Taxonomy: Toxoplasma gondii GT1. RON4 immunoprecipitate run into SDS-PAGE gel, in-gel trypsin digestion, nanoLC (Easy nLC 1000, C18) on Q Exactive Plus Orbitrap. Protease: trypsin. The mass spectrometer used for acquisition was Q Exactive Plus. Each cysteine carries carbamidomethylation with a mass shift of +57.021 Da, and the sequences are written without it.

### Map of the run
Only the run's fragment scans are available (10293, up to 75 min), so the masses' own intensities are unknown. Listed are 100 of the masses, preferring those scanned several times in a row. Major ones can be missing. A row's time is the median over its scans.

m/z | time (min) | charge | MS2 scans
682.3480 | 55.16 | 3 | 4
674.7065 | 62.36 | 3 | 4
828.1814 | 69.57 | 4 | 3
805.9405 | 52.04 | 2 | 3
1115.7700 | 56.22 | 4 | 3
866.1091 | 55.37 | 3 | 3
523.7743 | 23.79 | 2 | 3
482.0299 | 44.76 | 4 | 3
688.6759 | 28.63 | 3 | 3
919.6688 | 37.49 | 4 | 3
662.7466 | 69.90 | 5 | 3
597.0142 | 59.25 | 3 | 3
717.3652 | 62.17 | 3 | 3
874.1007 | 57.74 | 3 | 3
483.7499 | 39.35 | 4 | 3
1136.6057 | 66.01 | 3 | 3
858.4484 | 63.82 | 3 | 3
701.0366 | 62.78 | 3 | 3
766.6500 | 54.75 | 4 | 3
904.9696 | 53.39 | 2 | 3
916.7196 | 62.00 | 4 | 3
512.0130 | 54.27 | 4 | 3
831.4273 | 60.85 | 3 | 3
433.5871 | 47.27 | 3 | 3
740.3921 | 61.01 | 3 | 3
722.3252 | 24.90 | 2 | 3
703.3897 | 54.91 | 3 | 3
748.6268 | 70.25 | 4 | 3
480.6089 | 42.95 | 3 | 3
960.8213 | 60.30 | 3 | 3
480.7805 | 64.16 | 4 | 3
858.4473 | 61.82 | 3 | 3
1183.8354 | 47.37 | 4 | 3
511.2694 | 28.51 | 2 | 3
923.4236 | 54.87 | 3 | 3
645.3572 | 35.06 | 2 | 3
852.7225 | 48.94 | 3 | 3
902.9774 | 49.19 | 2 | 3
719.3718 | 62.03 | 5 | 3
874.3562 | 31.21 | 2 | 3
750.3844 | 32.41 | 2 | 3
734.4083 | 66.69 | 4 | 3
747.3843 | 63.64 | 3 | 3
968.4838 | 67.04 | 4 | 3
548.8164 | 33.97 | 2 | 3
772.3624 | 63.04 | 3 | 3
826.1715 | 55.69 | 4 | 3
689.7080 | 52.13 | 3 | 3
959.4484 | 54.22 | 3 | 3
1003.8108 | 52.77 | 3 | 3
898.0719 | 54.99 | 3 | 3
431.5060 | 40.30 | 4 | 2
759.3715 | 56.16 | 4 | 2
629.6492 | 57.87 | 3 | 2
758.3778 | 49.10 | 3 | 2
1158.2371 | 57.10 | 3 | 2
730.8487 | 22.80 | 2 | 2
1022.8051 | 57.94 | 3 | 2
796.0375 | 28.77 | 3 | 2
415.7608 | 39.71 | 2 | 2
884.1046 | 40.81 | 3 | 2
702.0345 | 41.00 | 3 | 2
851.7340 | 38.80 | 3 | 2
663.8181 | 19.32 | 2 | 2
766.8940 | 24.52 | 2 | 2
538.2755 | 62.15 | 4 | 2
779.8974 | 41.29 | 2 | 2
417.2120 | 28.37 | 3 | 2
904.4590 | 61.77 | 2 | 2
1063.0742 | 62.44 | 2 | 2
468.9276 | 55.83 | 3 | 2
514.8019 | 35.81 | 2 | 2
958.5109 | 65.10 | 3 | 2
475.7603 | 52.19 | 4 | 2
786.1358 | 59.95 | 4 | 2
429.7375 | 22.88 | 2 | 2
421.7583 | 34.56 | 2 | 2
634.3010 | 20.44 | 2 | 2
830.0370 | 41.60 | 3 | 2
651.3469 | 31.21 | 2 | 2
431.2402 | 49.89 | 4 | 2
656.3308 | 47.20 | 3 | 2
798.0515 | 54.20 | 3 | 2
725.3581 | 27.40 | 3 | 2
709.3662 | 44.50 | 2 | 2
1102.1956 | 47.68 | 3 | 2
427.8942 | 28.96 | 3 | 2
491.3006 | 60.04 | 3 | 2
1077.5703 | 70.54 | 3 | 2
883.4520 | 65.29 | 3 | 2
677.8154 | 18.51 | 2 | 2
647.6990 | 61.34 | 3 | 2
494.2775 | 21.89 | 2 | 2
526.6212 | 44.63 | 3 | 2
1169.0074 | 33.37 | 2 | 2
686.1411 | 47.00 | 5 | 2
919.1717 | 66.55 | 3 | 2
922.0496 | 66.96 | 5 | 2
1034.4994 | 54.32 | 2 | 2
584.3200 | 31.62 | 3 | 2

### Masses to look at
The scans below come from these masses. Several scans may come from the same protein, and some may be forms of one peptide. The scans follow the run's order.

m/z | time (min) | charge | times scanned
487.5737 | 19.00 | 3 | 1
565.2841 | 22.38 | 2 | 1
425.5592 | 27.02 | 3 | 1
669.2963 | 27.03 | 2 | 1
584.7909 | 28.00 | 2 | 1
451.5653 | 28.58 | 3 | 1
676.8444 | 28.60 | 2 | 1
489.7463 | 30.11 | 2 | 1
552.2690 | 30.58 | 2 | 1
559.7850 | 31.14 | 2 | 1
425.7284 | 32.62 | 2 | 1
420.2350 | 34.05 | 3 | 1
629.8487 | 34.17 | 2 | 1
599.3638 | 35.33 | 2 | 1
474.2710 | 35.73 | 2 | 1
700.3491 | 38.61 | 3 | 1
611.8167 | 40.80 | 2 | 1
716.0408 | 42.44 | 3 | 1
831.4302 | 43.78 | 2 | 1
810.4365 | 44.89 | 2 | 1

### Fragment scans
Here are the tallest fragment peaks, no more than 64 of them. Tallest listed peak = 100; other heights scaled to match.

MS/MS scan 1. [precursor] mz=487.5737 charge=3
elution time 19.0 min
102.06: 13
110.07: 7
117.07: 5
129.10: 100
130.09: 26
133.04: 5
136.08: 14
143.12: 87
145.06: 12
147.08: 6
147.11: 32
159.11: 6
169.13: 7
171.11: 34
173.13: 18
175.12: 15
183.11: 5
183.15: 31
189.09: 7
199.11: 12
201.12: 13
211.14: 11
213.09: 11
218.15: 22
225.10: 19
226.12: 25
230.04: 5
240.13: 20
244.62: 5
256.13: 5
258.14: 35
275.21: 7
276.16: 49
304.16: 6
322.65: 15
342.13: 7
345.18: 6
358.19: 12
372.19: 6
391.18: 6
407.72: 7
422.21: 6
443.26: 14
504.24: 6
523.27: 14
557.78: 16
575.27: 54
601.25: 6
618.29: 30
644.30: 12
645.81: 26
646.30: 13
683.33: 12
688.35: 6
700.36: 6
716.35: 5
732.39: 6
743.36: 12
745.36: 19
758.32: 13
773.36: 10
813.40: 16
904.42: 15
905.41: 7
Candidate peptides:
  AVKEQCGLSPDEK, probability 0.99
From: Transketolase (TGGT1_318310, S7VTA7)
Fragment ions: 102.06 (imm(E)), 129.10 (y1-18), 130.09 (y1-17), 133.04 (imm(C(cam))), 143.12 (a2), 147.11 (y1), 171.11 (b2), 244.62 (y4^2), 258.14 (y2-18), 276.16 (y2), 342.13 (PDE internal), 391.18 (y3), 575.27 (y5), 645.81 (y11^2), 688.35 (y6), 716.35 (b6), 745.36 (y7), 773.36 (b7), 905.41 (y8)

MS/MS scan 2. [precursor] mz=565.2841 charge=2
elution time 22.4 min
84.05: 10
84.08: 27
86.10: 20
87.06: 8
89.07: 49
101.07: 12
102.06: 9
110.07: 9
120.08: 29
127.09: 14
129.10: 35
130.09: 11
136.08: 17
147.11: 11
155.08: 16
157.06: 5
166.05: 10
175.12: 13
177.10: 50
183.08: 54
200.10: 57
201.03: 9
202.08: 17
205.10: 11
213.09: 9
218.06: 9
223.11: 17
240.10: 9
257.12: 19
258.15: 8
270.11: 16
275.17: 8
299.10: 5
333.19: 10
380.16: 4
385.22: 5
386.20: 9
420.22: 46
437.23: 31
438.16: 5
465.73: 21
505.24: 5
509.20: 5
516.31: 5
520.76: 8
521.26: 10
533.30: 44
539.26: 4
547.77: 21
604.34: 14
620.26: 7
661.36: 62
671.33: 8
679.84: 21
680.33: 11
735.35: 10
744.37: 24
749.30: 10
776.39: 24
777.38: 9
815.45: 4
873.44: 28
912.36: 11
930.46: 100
Candidate peptides:
  AQGPDGALSASR, probability 0.99
From: Nicotinate phosphoribosyltransferase (TGGT1_208530, S7UJM2)
Fragment ions: 84.05 (imm(Q-17)), 86.10 (imm(L/I)), 101.07 (imm(Q)), 127.09 (GP-28 internal), 155.08 (GP internal), 175.12 (y1), 183.08 (b2-17), 200.10 (b2), 213.09 (PD internal), 240.10 (b3-17), 257.12 (b3), 270.11 (GPD internal), 333.19 (y3), 420.22 (y4), 437.23 (y9^2), 465.73 (y10^2), 509.20 (b6-17), 520.76 (y11-18^2), 521.26 (y11-18^2 M+1), 533.30 (y5), 604.34 (y6), 661.36 (y7), 776.39 (y8), 873.44 (y9), 930.46 (y10)

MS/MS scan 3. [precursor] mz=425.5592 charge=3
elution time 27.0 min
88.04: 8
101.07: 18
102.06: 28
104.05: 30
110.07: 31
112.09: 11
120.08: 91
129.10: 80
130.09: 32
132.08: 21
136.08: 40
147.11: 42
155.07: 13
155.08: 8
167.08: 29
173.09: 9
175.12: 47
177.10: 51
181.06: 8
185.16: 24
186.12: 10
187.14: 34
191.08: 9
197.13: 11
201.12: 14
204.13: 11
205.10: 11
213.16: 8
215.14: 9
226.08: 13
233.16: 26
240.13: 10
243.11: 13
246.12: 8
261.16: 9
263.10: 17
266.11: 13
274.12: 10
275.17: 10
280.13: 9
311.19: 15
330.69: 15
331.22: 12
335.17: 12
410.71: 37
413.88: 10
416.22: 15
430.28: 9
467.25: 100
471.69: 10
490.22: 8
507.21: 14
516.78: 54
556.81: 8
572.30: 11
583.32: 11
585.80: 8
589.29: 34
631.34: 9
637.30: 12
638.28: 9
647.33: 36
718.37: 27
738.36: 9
Candidate peptides:
  NQVLCLSERR, probability 0.99
From: Transketolase (TGGT1_318310, S7VTA7)
Fragment ions: 101.07 (imm(Q)), 102.06 (imm(E)), 112.09 (imm(R-17)), 175.12 (y1), 226.08 (b2-17), 243.11 (b2), 330.69 (y5^2), 331.22 (y2), 410.71 (y6^2), 467.25 (y7^2), 516.78 (y8^2), 572.30 (y9-17^2)

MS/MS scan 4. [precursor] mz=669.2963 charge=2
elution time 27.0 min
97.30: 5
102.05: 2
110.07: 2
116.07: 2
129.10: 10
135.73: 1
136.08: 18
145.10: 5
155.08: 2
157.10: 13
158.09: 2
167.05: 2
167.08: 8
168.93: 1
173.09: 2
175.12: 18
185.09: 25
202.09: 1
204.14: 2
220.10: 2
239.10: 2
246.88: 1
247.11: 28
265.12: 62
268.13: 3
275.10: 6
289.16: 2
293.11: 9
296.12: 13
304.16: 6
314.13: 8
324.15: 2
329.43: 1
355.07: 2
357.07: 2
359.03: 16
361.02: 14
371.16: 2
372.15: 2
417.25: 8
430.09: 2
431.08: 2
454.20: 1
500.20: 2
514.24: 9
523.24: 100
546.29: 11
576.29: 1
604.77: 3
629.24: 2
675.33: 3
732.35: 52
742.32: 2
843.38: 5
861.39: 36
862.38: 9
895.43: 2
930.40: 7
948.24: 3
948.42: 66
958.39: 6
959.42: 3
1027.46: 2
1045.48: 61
Candidate peptides:
  EYPSEGEEIER, probability 0.99
From: Transketolase (TGGT1_318310, S7VTA7)
Fragment ions: 102.05 (a1), 136.08 (imm(Y)), 157.10 (PS-28 internal), 158.09 (y1-17), 167.08 (PS-18 internal), 175.12 (y1), 185.09 (PS internal), 265.12 (a2), 275.10 (b2-18), 293.11 (b2), 296.12 (PSE-18 internal), 304.16 (y2), 314.13 (PSE internal), 371.16 (PSEG internal), 372.15 (b3-18), 417.25 (y3), 500.20 (PSEGE internal), 514.24 (y9-18^2), 523.24 (y9^2), 546.29 (y4), 604.77 (y10^2), 629.24 (PSEGEE internal), 675.33 (y5), 732.35 (y6), 843.38 (y7-18), 861.39 (y7), 948.42 (y8), 1027.46 (y9-18), 1045.48 (y9)

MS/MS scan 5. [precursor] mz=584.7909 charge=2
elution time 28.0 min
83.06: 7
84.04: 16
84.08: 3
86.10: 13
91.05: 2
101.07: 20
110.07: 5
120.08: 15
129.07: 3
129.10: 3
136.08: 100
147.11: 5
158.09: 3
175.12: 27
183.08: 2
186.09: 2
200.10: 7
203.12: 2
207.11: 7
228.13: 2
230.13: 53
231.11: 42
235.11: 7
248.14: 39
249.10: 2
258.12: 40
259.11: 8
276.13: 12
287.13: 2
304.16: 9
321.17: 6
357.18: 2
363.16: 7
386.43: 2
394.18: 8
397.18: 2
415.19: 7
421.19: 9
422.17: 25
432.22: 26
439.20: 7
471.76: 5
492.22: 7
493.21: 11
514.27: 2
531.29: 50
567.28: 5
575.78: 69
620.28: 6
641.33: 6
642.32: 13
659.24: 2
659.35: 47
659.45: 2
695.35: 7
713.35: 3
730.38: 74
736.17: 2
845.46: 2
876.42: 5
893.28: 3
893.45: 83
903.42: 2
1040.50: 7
Candidate peptides:
  QFYAQVQER, probability 0.99
From: Transketolase (TGGT1_318310, S7VTA7)
Fragment ions: 84.04 (imm(E-18)), 101.07 (a1), 120.08 (imm(F)), 136.08 (imm(Y)), 158.09 (y1-17), 175.12 (y1), 200.10 (AQ internal), 207.11 (YA-28 internal), 228.13 (QV internal), 235.11 (YA internal), 248.14 (a2), 258.12 (b2-18), 259.11 (b2-17), 276.13 (b2), 287.13 (y2-17), 304.16 (y2), 321.17 (y5-18^2), 357.18 (VQE internal), 363.16 (YAQ internal), 415.19 (y3-17), 421.19 (b3-18), 422.17 (b3-17), 432.22 (y3), 439.20 (b3), 492.22 (b4-18), 493.21 (b4-17), 514.27 (y4-17), 531.29 (y4), 575.78 (prec-18^2), 620.28 (b5-18), 641.33 (y5-18), 642.32 (y5-17), 659.35 (y5), 713.35 (y6-17), 730.38 (y6), 876.42 (y7-17), 893.45 (y7)

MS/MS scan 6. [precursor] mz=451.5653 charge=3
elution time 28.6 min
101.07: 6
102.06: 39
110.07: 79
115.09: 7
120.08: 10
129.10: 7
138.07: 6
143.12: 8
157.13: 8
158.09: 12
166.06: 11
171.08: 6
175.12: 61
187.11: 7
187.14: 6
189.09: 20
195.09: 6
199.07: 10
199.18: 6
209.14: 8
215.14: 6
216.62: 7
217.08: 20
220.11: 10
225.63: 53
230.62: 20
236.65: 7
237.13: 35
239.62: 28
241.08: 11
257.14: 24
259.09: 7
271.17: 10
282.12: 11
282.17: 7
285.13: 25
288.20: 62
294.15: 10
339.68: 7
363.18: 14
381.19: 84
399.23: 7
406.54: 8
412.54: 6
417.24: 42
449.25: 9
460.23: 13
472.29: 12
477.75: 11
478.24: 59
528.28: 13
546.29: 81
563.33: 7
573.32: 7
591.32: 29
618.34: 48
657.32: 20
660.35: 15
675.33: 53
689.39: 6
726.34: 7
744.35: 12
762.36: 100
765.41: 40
Candidate peptides:
  VHGSPLSEEELR, probability 0.99
From: Transketolase (TGGT1_318310, S7VTA7)
Fragment ions: 102.06 (imm(E)), 110.07 (imm(H)), 158.09 (y1-17), 175.12 (y1), 189.09 (SE-28 internal), 195.09 (HG internal), 199.07 (SE-18 internal), 209.14 (a2), 217.08 (SE internal), 230.62 (b5-18^2), 237.13 (b2), 239.62 (b5^2), 241.08 (EE-18 internal), 259.09 (EE internal), 271.17 (y2-17), 282.12 (HGS internal), 288.20 (y2), 294.15 (b3), 339.68 (b7^2), 363.18 (b4-18), 381.19 (b4), 399.23 (y3-18), 417.24 (y3), 460.23 (b5-18), 477.75 (y8-18^2), 478.24 (b5), 528.28 (y4-18), 546.29 (y4), 563.33 (a6), 573.32 (b6-18), 591.32 (b6), 657.32 (y5-18), 660.35 (b7-18), 675.33 (y5), 744.35 (y6-18), 762.36 (y6)

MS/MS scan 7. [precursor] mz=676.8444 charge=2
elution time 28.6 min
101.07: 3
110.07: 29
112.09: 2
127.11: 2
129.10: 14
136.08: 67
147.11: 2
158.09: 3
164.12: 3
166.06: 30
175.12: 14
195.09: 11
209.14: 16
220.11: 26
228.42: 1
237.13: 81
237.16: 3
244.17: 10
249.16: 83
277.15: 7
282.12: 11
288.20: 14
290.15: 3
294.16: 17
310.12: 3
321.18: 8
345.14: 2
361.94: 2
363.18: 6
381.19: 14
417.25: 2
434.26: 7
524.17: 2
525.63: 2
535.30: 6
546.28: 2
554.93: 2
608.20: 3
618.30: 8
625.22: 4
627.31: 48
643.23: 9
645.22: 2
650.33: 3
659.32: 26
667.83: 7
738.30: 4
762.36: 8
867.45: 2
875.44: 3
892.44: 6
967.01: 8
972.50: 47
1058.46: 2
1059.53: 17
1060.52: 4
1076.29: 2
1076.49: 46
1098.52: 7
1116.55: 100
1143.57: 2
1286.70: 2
Same neutral mass as scan 6, in a different charge state and at about the same time. Recurring here: that scan's b2, b3, b4, y1, y2, y3 and y6.
Candidate peptides:
  VHGSPLSEEELR, probability 0.99
From: Transketolase (TGGT1_318310, S7VTA7)
Fragment ions: 110.07 (imm(H)), 112.09 (imm(R-17)), 158.09 (y1-17), 175.12 (y1), 195.09 (HG internal), 209.14 (a2), 237.13 (b2), 282.12 (HGS internal), 288.20 (y2), 294.16 (b3), 363.18 (b4-18), 381.19 (b4), 417.25 (y3), 618.30 (y11-18^2), 627.31 (y11^2), 762.36 (y6), 875.44 (y7), 972.50 (y8), 1059.53 (y9), 1116.55 (y10)

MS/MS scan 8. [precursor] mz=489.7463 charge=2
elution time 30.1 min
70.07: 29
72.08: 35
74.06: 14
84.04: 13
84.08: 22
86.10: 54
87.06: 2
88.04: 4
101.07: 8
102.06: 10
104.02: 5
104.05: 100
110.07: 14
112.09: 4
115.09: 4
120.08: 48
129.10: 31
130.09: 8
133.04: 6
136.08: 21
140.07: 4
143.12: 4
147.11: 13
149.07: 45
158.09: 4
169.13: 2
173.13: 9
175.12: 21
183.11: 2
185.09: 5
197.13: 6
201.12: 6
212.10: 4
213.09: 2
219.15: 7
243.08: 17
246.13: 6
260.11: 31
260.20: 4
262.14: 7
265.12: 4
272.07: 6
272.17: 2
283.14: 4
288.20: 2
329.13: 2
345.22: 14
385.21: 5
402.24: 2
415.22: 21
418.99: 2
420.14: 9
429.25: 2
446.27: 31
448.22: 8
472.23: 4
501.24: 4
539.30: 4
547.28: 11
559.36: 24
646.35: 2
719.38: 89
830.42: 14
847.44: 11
Candidate peptides:
  MQCITGLR, probability 0.99
From: Nicotinate phosphoribosyltransferase (TGGT1_208530, S7UJM2)
Fragment ions: 74.06 (imm(T)), 84.04 (imm(Q-17)), 86.10 (imm(L/I)), 101.07 (imm(Q)), 104.05 (imm(M)), 112.09 (imm(R-17)), 133.04 (imm(C(cam))), 158.09 (y1-17), 175.12 (y1), 243.08 (b2-17), 260.11 (b2), 288.20 (y2), 345.22 (y3), 415.22 (y7-18^2), 420.14 (b3), 429.25 (y4-17), 446.27 (y4), 559.36 (y5), 719.38 (y6), 830.42 (y7-17), 847.44 (y7)

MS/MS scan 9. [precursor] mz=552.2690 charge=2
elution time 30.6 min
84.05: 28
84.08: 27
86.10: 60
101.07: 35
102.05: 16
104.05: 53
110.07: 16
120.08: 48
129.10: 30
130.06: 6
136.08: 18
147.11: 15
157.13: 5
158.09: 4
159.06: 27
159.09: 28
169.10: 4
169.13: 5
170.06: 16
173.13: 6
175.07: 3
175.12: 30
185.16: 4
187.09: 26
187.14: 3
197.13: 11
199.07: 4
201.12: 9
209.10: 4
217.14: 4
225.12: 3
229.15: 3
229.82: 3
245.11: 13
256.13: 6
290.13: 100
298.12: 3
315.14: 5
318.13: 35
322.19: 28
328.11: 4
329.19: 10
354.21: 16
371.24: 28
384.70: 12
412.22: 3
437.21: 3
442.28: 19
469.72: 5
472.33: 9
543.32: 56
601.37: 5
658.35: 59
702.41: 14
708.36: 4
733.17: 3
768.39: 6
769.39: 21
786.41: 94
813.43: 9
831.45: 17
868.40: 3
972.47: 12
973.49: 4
Candidate peptides:
  MWQDTAPVR, probability 0.99
From: Nicotinate phosphoribosyltransferase (TGGT1_208530, S7UJM2)
Fragment ions: 84.05 (imm(Q-17)), 101.07 (imm(Q)), 104.05 (imm(M)), 158.09 (y1-17), 159.09 (imm(W)), 169.10 (AP internal), 169.13 (PV-28 internal), 175.12 (y1), 197.13 (PV internal), 290.13 (a2), 315.14 (WQ internal), 318.13 (b2), 354.21 (y3-17), 371.24 (y3), 384.70 (y7-18^2), 442.28 (y4), 543.32 (y5), 658.35 (y6), 768.39 (y7-18), 769.39 (y7-17), 786.41 (y7)

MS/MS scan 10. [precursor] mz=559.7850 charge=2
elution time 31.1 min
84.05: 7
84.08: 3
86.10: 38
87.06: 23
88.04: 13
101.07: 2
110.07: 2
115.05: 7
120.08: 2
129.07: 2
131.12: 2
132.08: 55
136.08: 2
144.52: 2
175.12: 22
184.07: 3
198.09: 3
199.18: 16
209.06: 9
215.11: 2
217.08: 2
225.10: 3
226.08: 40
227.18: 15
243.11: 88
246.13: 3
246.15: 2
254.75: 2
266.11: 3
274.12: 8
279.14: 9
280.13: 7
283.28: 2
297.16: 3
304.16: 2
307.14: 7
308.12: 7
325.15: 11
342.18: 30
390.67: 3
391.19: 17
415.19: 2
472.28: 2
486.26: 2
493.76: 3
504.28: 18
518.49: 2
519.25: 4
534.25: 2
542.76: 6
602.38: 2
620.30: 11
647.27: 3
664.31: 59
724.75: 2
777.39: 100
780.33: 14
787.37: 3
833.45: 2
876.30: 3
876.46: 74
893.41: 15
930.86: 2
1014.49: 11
Candidate peptides:
  NQVLCLSER, probability 0.99
From: Transketolase (TGGT1_318310, S7VTA7)
Fragment ions: 84.05 (imm(E-18)), 86.10 (imm(L/I)), 87.06 (a1), 101.07 (imm(Q)), 175.12 (y1), 215.11 (a2), 217.08 (SE internal), 225.10 (b2-18), 226.08 (b2-17), 243.11 (b2), 246.13 (LC-28 internal), 274.12 (LC internal), 304.16 (y2), 325.15 (b3-17), 342.18 (b3), 391.19 (y3), 486.26 (y4-18), 493.76 (y8-18^2), 504.28 (y4), 664.31 (y5), 777.39 (y6), 876.46 (y7)
Another precursor seems to contribute: LLLCTGSEAR (2+), giving 227.18 (b2), 246.15 (y2), 519.25 (y5), 620.30 (y6), 780.33 (y7), 893.41 (y8)

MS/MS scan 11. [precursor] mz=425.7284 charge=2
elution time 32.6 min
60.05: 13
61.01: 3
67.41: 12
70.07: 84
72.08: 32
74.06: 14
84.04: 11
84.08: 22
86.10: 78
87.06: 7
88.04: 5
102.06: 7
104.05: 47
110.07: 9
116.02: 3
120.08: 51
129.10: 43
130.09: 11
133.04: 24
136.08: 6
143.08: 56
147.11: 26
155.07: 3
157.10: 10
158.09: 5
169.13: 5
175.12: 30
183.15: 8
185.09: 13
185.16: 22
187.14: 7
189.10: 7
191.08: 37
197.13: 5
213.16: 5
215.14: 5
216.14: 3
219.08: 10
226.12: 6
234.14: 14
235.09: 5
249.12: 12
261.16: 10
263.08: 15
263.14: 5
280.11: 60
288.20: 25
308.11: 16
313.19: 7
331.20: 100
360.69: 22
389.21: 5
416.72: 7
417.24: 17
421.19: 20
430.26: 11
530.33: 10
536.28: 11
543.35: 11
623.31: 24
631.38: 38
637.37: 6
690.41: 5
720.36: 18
Candidate peptides:
  CFLVPSK, probability 0.99
From: Nicotinate phosphoribosyltransferase (TGGT1_208530, S7UJM2)
Fragment ions: 60.05 (imm(S)), 70.07 (imm(P)), 72.08 (imm(V)), 84.08 (imm(K-17)), 86.10 (imm(L/I)), 120.08 (imm(F)), 129.10 (y1-18), 130.09 (y1-17), 133.04 (a1), 147.11 (y1), 157.10 (PS-28 internal), 169.13 (VP-28 internal), 185.09 (PS internal), 185.16 (LV-28 internal), 197.13 (VP internal), 213.16 (LV internal), 216.14 (y2-18), 234.14 (y2), 261.16 (FL internal), 280.11 (a2), 308.11 (b2), 313.19 (y3-18), 331.20 (y3), 416.72 (prec-18^2), 421.19 (b3), 430.26 (y4), 543.35 (y5), 690.41 (y6)
Another precursor seems to contribute: MPSFVDR (2+), giving 175.12 (y1), 389.21 (y3), 536.28 (y4), 623.31 (y5), 720.36 (y6)

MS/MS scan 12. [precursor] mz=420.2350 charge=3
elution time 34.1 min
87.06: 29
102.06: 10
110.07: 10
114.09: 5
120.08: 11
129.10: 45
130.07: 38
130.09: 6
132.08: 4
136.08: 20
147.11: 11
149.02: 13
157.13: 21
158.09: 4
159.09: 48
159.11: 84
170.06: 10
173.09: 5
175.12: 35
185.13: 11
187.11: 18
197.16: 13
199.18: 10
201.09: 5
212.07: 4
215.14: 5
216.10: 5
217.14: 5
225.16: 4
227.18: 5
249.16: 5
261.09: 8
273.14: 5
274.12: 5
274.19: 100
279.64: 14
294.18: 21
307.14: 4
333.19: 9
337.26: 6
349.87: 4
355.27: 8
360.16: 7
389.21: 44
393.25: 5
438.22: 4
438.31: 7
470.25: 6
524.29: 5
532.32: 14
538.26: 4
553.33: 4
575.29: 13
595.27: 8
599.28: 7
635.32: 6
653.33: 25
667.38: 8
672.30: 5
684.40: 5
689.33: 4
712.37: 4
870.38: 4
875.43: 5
Candidate peptides:
  KLLTNNWDVR, probability 0.99
From: Transketolase (TGGT1_318310, S7VTA7)
Fragment ions: 87.06 (imm(N)), 158.09 (y1-17), 159.09 (imm(W)), 175.12 (y1), 225.16 (b2-17), 274.19 (y2), 279.64 (y4-17^2), 337.26 (b3-18), 355.27 (b3), 389.21 (y3), 438.31 (b4-18), 553.33 (b5-17), 575.29 (y4), 667.38 (b6-17), 672.30 (y5-17), 684.40 (b6)

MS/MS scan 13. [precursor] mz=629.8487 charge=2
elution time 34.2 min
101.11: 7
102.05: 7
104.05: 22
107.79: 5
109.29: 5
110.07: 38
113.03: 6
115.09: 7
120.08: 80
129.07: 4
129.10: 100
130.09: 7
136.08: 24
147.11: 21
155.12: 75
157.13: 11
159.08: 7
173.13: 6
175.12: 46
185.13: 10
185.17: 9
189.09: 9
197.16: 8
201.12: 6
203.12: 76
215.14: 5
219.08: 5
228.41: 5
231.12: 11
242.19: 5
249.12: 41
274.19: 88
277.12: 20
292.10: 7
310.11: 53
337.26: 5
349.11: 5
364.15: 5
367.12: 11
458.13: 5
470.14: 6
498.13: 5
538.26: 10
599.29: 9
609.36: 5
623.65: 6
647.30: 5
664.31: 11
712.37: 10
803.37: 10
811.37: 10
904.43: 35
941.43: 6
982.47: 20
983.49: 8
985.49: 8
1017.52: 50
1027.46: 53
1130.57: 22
Candidate peptides:
  KLLTNNWDVR, probability 0.99
From: Transketolase (TGGT1_318310, S7VTA7)
Fragment ions: 101.11 (a1), 175.12 (y1), 242.19 (b2), 274.19 (y2), 337.26 (b3-18), 803.37 (y6), 904.43 (y7), 985.49 (b8), 1017.52 (y8)

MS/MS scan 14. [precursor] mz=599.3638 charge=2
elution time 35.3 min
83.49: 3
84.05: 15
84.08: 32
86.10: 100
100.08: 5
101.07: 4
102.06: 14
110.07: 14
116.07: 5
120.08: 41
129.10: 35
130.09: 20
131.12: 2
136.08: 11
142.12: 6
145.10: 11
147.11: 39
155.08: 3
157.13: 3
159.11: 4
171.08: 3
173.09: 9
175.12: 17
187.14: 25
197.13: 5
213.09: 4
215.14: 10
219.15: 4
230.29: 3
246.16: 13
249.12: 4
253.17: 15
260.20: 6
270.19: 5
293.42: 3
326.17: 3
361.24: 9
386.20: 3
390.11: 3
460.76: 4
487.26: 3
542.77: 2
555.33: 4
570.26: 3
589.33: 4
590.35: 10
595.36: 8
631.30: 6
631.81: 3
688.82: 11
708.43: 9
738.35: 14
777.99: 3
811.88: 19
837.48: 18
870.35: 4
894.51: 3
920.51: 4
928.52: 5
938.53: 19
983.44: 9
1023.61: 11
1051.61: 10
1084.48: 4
Candidate peptides:
  LRPEVLETLK, probability 0.99
From: Transketolase (TGGT1_318310, S7VTA7)
Fragment ions: 84.05 (imm(E-18)), 84.08 (imm(K-17)), 86.10 (imm(L/I)), 102.06 (imm(E)), 129.10 (y1-18), 130.09 (y1-17), 147.11 (y1), 187.14 (TL-28 internal), 197.13 (TL-18 internal), 215.14 (TL internal), 253.17 (b2-17), 260.20 (y2), 270.19 (b2), 326.17 (PEV internal), 361.24 (y3), 460.76 (b8-18^2), 590.35 (prec-18^2), 595.36 (b5), 708.43 (b6), 837.48 (b7), 920.51 (b8-18), 928.52 (y8), 938.53 (b8), 1051.61 (b9)

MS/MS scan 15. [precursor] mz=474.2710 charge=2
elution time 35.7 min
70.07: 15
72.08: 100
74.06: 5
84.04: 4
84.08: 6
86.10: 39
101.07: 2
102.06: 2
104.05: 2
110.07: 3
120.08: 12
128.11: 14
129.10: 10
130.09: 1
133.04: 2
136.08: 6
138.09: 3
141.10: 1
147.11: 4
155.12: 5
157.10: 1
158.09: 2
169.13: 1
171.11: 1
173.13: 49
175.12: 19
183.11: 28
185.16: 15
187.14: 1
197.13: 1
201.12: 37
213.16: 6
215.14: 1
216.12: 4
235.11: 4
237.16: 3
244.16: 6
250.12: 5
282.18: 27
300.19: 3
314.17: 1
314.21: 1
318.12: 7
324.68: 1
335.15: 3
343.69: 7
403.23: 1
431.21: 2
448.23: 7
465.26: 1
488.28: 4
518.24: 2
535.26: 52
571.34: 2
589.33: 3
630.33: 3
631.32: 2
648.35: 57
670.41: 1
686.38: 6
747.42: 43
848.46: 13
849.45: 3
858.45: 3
Candidate peptides:
  VTVLSLCR, probability 0.99
From: Transketolase (TGGT1_318310, S7VTA7)
Fragment ions: 72.08 (imm(V)), 74.06 (imm(T)), 86.10 (imm(L/I)), 133.04 (imm(C(cam))), 158.09 (y1-17), 173.13 (a2), 175.12 (y1), 183.11 (b2-18), 185.16 (VL-28 internal), 201.12 (b2), 213.16 (VL internal), 282.18 (b3-18), 300.19 (b3), 314.21 (TVL internal), 318.12 (y2-17), 324.68 (y5^2), 335.15 (y2), 431.21 (y3-17), 448.23 (y3), 465.26 (prec-18^2), 518.24 (y4-17), 535.26 (y4), 631.32 (y5-17), 648.35 (y5), 747.42 (y6), 848.46 (y7)

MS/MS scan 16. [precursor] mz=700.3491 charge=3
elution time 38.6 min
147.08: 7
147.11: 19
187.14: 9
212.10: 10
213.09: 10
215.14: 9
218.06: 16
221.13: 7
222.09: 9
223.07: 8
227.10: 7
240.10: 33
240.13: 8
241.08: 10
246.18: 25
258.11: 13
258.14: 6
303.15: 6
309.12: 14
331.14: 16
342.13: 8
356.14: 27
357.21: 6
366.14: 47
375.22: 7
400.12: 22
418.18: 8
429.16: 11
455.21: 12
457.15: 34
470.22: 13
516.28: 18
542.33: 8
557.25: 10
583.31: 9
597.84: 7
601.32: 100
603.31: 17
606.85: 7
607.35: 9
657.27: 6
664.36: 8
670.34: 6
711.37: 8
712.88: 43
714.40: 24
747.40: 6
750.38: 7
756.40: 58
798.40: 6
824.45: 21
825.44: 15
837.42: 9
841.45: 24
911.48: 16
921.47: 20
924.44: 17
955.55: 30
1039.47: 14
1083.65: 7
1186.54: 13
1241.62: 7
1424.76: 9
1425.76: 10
Candidate peptides:
  EQCGLSPDEKLQIPEEVK, probability 0.99
From: Transketolase (TGGT1_318310, S7VTA7)
Fragment ions: 147.11 (y1), 213.09 (PD internal), 218.06 (CG internal), 227.10 (PE internal), 240.10 (b2-18), 240.13 (EK-18 internal), 241.08 (b2-17), 246.18 (y2), 258.11 (b2), 258.14 (EK internal), 331.14 (CGL internal), 342.13 (PDE internal), 356.14 (PEE internal), 357.21 (y3-18), 375.22 (y3), 400.12 (b3-18), 418.18 (CGLS internal), 429.16 (SPDE internal), 455.21 (PEEV internal), 457.15 (b4-18), 470.22 (PDEK internal), 542.33 (y9^2), 583.31 (y5-18), 597.84 (y10-18^2), 601.32 (y5), 606.85 (y10^2), 607.35 (y10^2 M+1), 657.27 (b6-18), 664.36 (y11^2), 711.37 (PDEKLQ internal), 712.88 (y12^2), 714.40 (y6), 747.40 (y13-18^2), 756.40 (y13^2), 824.45 (y7-18), 841.45 (y15^2), 921.47 (y16^2), 955.55 (y8), 1083.65 (y9), 1424.76 (y12), 1425.76 (y12 M+1)

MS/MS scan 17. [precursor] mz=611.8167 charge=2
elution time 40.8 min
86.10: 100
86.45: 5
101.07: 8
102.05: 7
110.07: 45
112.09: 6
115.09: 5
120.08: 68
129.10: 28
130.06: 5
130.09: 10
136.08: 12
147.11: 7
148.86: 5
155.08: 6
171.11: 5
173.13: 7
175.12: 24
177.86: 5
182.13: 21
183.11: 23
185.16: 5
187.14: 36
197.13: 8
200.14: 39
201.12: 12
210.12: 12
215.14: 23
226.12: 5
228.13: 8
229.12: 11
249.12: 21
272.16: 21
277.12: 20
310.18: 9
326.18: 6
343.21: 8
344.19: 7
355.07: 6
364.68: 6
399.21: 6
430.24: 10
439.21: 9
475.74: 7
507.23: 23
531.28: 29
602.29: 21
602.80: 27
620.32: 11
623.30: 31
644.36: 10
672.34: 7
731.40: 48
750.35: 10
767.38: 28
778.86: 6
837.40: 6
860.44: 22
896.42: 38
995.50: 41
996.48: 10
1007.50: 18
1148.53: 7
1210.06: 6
Candidate peptides:
  QVVEFISNMR, probability 0.99
From: Nicotinate phosphoribosyltransferase (TGGT1_208530, S7UJM2)
Fragment ions: 86.10 (imm(L/I)), 101.07 (a1), 102.05 (imm(E)), 112.09 (imm(R-17)), 120.08 (imm(F)), 173.13 (IS-28 internal), 175.12 (y1), 183.11 (IS-18 internal), 200.14 (a2), 201.12 (IS internal), 210.12 (b2-18), 228.13 (b2), 229.12 (VE internal), 249.12 (EF-28 internal), 277.12 (EF internal), 310.18 (b3-17), 507.23 (y4), 602.80 (prec-18^2), 620.32 (y5), 750.35 (y6-17), 767.38 (y6), 896.42 (y7), 995.50 (y8)

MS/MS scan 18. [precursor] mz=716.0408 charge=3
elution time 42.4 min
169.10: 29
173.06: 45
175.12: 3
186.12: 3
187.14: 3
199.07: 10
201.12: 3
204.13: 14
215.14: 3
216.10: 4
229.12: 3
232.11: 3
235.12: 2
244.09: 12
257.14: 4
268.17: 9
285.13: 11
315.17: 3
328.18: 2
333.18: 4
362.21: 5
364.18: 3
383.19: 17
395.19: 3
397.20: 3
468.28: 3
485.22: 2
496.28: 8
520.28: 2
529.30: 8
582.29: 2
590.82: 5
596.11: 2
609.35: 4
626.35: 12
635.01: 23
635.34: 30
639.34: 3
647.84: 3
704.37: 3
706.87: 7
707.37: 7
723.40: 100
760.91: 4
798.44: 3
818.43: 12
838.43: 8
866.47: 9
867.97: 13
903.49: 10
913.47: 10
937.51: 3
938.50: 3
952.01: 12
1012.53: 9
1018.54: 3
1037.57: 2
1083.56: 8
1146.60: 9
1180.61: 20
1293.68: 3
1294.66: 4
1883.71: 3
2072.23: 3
Candidate peptides:
  DGAPAVDLLQEAKDPPPVEGK, probability 0.99
From: Nicotinate phosphoribosyltransferase (TGGT1_208530, S7UJM2)
Fragment ions: 169.10 (AP internal), 173.06 (b2), 186.12 (y2-18), 201.12 (DL-28 internal), 204.13 (y2), 216.10 (a3), 229.12 (DL internal), 244.09 (b3), 268.17 (PAV internal), 315.17 (y3-18), 328.18 (VDL internal), 333.18 (y3), 362.21 (y7^2), 383.19 (PAVD internal), 496.28 (PAVDL internal), 520.28 (PPPVE internal), 529.30 (y5), 626.35 (y6), 635.01 (y18^3), 635.34 (y18^3 M+1), 647.84 (y12^2), 704.37 (y13^2), 723.40 (y7), 760.91 (y14^2), 818.43 (y15^2), 838.43 (y8), 867.97 (y16^2), 903.49 (y17^2), 952.01 (y18^2), 1037.57 (y10), 1294.66 (y12)

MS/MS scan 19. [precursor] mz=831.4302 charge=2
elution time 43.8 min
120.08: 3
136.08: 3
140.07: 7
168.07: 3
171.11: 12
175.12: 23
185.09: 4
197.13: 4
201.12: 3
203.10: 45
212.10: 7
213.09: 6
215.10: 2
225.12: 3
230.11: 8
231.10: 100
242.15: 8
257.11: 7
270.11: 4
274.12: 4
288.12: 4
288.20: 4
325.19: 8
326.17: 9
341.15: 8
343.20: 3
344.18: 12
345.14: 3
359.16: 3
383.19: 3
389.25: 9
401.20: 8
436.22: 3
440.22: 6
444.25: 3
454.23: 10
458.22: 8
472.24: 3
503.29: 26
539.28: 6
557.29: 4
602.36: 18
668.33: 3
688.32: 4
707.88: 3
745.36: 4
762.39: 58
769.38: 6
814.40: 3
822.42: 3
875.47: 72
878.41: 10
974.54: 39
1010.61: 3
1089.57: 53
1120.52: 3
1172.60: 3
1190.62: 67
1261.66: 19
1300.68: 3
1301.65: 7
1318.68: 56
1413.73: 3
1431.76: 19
Candidate peptides:
  TELGATDVLCVNTIR, probability 0.99
From: Transketolase (TGGT1_318310, S7VTA7)
Fragment ions: 171.11 (LG internal), 175.12 (y1), 203.10 (a2), 212.10 (GAT-18 internal), 213.09 (b2-18), 215.10 (DV internal), 230.11 (GAT internal), 231.10 (b2), 242.15 (LGA internal), 270.11 (ATD-18 internal), 274.12 (LC internal), 288.12 (ATD internal), 288.20 (y2), 326.17 (b3-18), 343.20 (LGAT internal), 344.18 (b3), 345.14 (GATD internal), 383.19 (b4-18), 389.25 (y3), 401.20 (b4), 454.23 (b5-18), 472.24 (b5), 503.29 (y4), 602.36 (y5), 688.32 (b7), 745.36 (y6-17), 762.39 (y6), 769.38 (b8-18), 822.42 (prec-18^2), 875.47 (y7), 974.54 (y8), 1089.57 (y9), 1172.60 (y10-18), 1190.62 (y10), 1261.66 (y11), 1301.65 (y12-17), 1318.68 (y12), 1431.76 (y13)

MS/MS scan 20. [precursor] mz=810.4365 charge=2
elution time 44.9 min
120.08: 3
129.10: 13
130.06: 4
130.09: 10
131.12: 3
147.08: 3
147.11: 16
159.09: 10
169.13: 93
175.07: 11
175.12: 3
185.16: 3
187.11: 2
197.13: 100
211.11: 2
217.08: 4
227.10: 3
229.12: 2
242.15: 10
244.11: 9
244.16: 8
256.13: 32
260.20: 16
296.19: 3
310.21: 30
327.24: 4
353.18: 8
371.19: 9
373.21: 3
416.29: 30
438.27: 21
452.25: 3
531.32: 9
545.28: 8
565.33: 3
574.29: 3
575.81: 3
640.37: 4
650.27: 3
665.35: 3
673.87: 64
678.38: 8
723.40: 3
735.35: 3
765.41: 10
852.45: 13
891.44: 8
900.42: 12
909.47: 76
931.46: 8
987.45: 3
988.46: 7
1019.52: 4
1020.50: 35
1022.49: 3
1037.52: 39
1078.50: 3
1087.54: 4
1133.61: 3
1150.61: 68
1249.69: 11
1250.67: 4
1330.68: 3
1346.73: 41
Candidate peptides:
  SSVPVLQGSSFDGVIK, probability 0.99
From: Transketolase (TGGT1_318310, S7VTA7)
Fragment ions: 120.08 (imm(F)), 129.10 (y1-18), 130.09 (y1-17), 147.08 (a2), 147.11 (y1), 169.13 (VP-28 internal), 175.07 (b2), 187.11 (SV internal), 197.13 (VP internal), 242.15 (LQ internal), 256.13 (b3-18), 260.20 (y2), 296.19 (VPV internal), 310.21 (PVL internal), 353.18 (b4-18), 371.19 (b4), 416.29 (y4), 438.27 (PVLQ internal), 452.25 (b5-18), 531.32 (y5), 565.33 (b6-18), 575.81 (y11^2), 665.35 (y13-17^2), 673.87 (y13^2), 678.38 (y6), 723.40 (y14^2), 765.41 (y7), 852.45 (y8), 909.47 (y9), 1019.52 (y10-18), 1020.50 (y10-17), 1037.52 (y10), 1150.61 (y11), 1249.69 (y12), 1346.73 (y13)

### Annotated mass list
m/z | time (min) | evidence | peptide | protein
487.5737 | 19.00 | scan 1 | AVKEQCGLSPDEK | Transketolase (S7VTA7)
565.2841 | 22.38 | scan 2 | AQGPDGALSASR | Nicotinate phosphoribosyltransferase (S7UJM2)
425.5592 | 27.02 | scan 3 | NQVLCLSERR | Transketolase (S7VTA7)
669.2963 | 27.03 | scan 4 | EYPSEGEEIER | Transketolase (S7VTA7)
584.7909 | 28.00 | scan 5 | QFYAQVQER | Transketolase (S7VTA7)
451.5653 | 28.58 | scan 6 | VHGSPLSEEELR | Transketolase (S7VTA7)
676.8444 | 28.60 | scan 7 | VHGSPLSEEELR | Transketolase (S7VTA7)
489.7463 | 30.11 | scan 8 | MQCITGLR | Nicotinate phosphoribosyltransferase (S7UJM2)
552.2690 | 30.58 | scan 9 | MWQDTAPVR | Nicotinate phosphoribosyltransferase (S7UJM2)
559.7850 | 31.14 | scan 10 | NQVLCLSER | Transketolase (S7VTA7)
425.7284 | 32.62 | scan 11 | CFLVPSK | Nicotinate phosphoribosyltransferase (S7UJM2)
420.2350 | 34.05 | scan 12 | KLLTNNWDVR | Transketolase (S7VTA7)
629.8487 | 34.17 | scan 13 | KLLTNNWDVR | Transketolase (S7VTA7)
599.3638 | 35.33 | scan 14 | LRPEVLETLK | Transketolase (S7VTA7)
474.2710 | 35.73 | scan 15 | VTVLSLCR | Transketolase (S7VTA7)
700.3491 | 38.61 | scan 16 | EQCGLSPDEKLQIPEEVK | Transketolase (S7VTA7)
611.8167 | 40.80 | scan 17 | QVVEFISNMR | Nicotinate phosphoribosyltransferase (S7UJM2)
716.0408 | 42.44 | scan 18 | DGAPAVDLLQEAKDPPPVEGK | Nicotinate phosphoribosyltransferase (S7UJM2)
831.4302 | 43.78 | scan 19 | TELGATDVLCVNTIR | Transketolase (S7VTA7)
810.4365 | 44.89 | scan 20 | SSVPVLQGSSFDGVIK | Transketolase (S7VTA7)

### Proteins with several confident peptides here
- Scans 1, 3, 4, 5, 6, 7, 10, 12, 13, 14, 15, 16, 19 and 20: 12 peptides of Transketolase (TGGT1_318310, S7VTA7). These scans cover residues 29-43, 291-332, 350-360, 366-375, 545-568, 601-610 and 629-638 of its 699 residues.
- Scans 2, 8, 9, 11, 17 and 18: 6 peptides of Nicotinate phosphoribosyltransferase (TGGT1_208530, S7UJM2). These scans cover residues 86-95, 196-207, 475-495, 509-515, 541-548 and 578-586 of its 589 residues.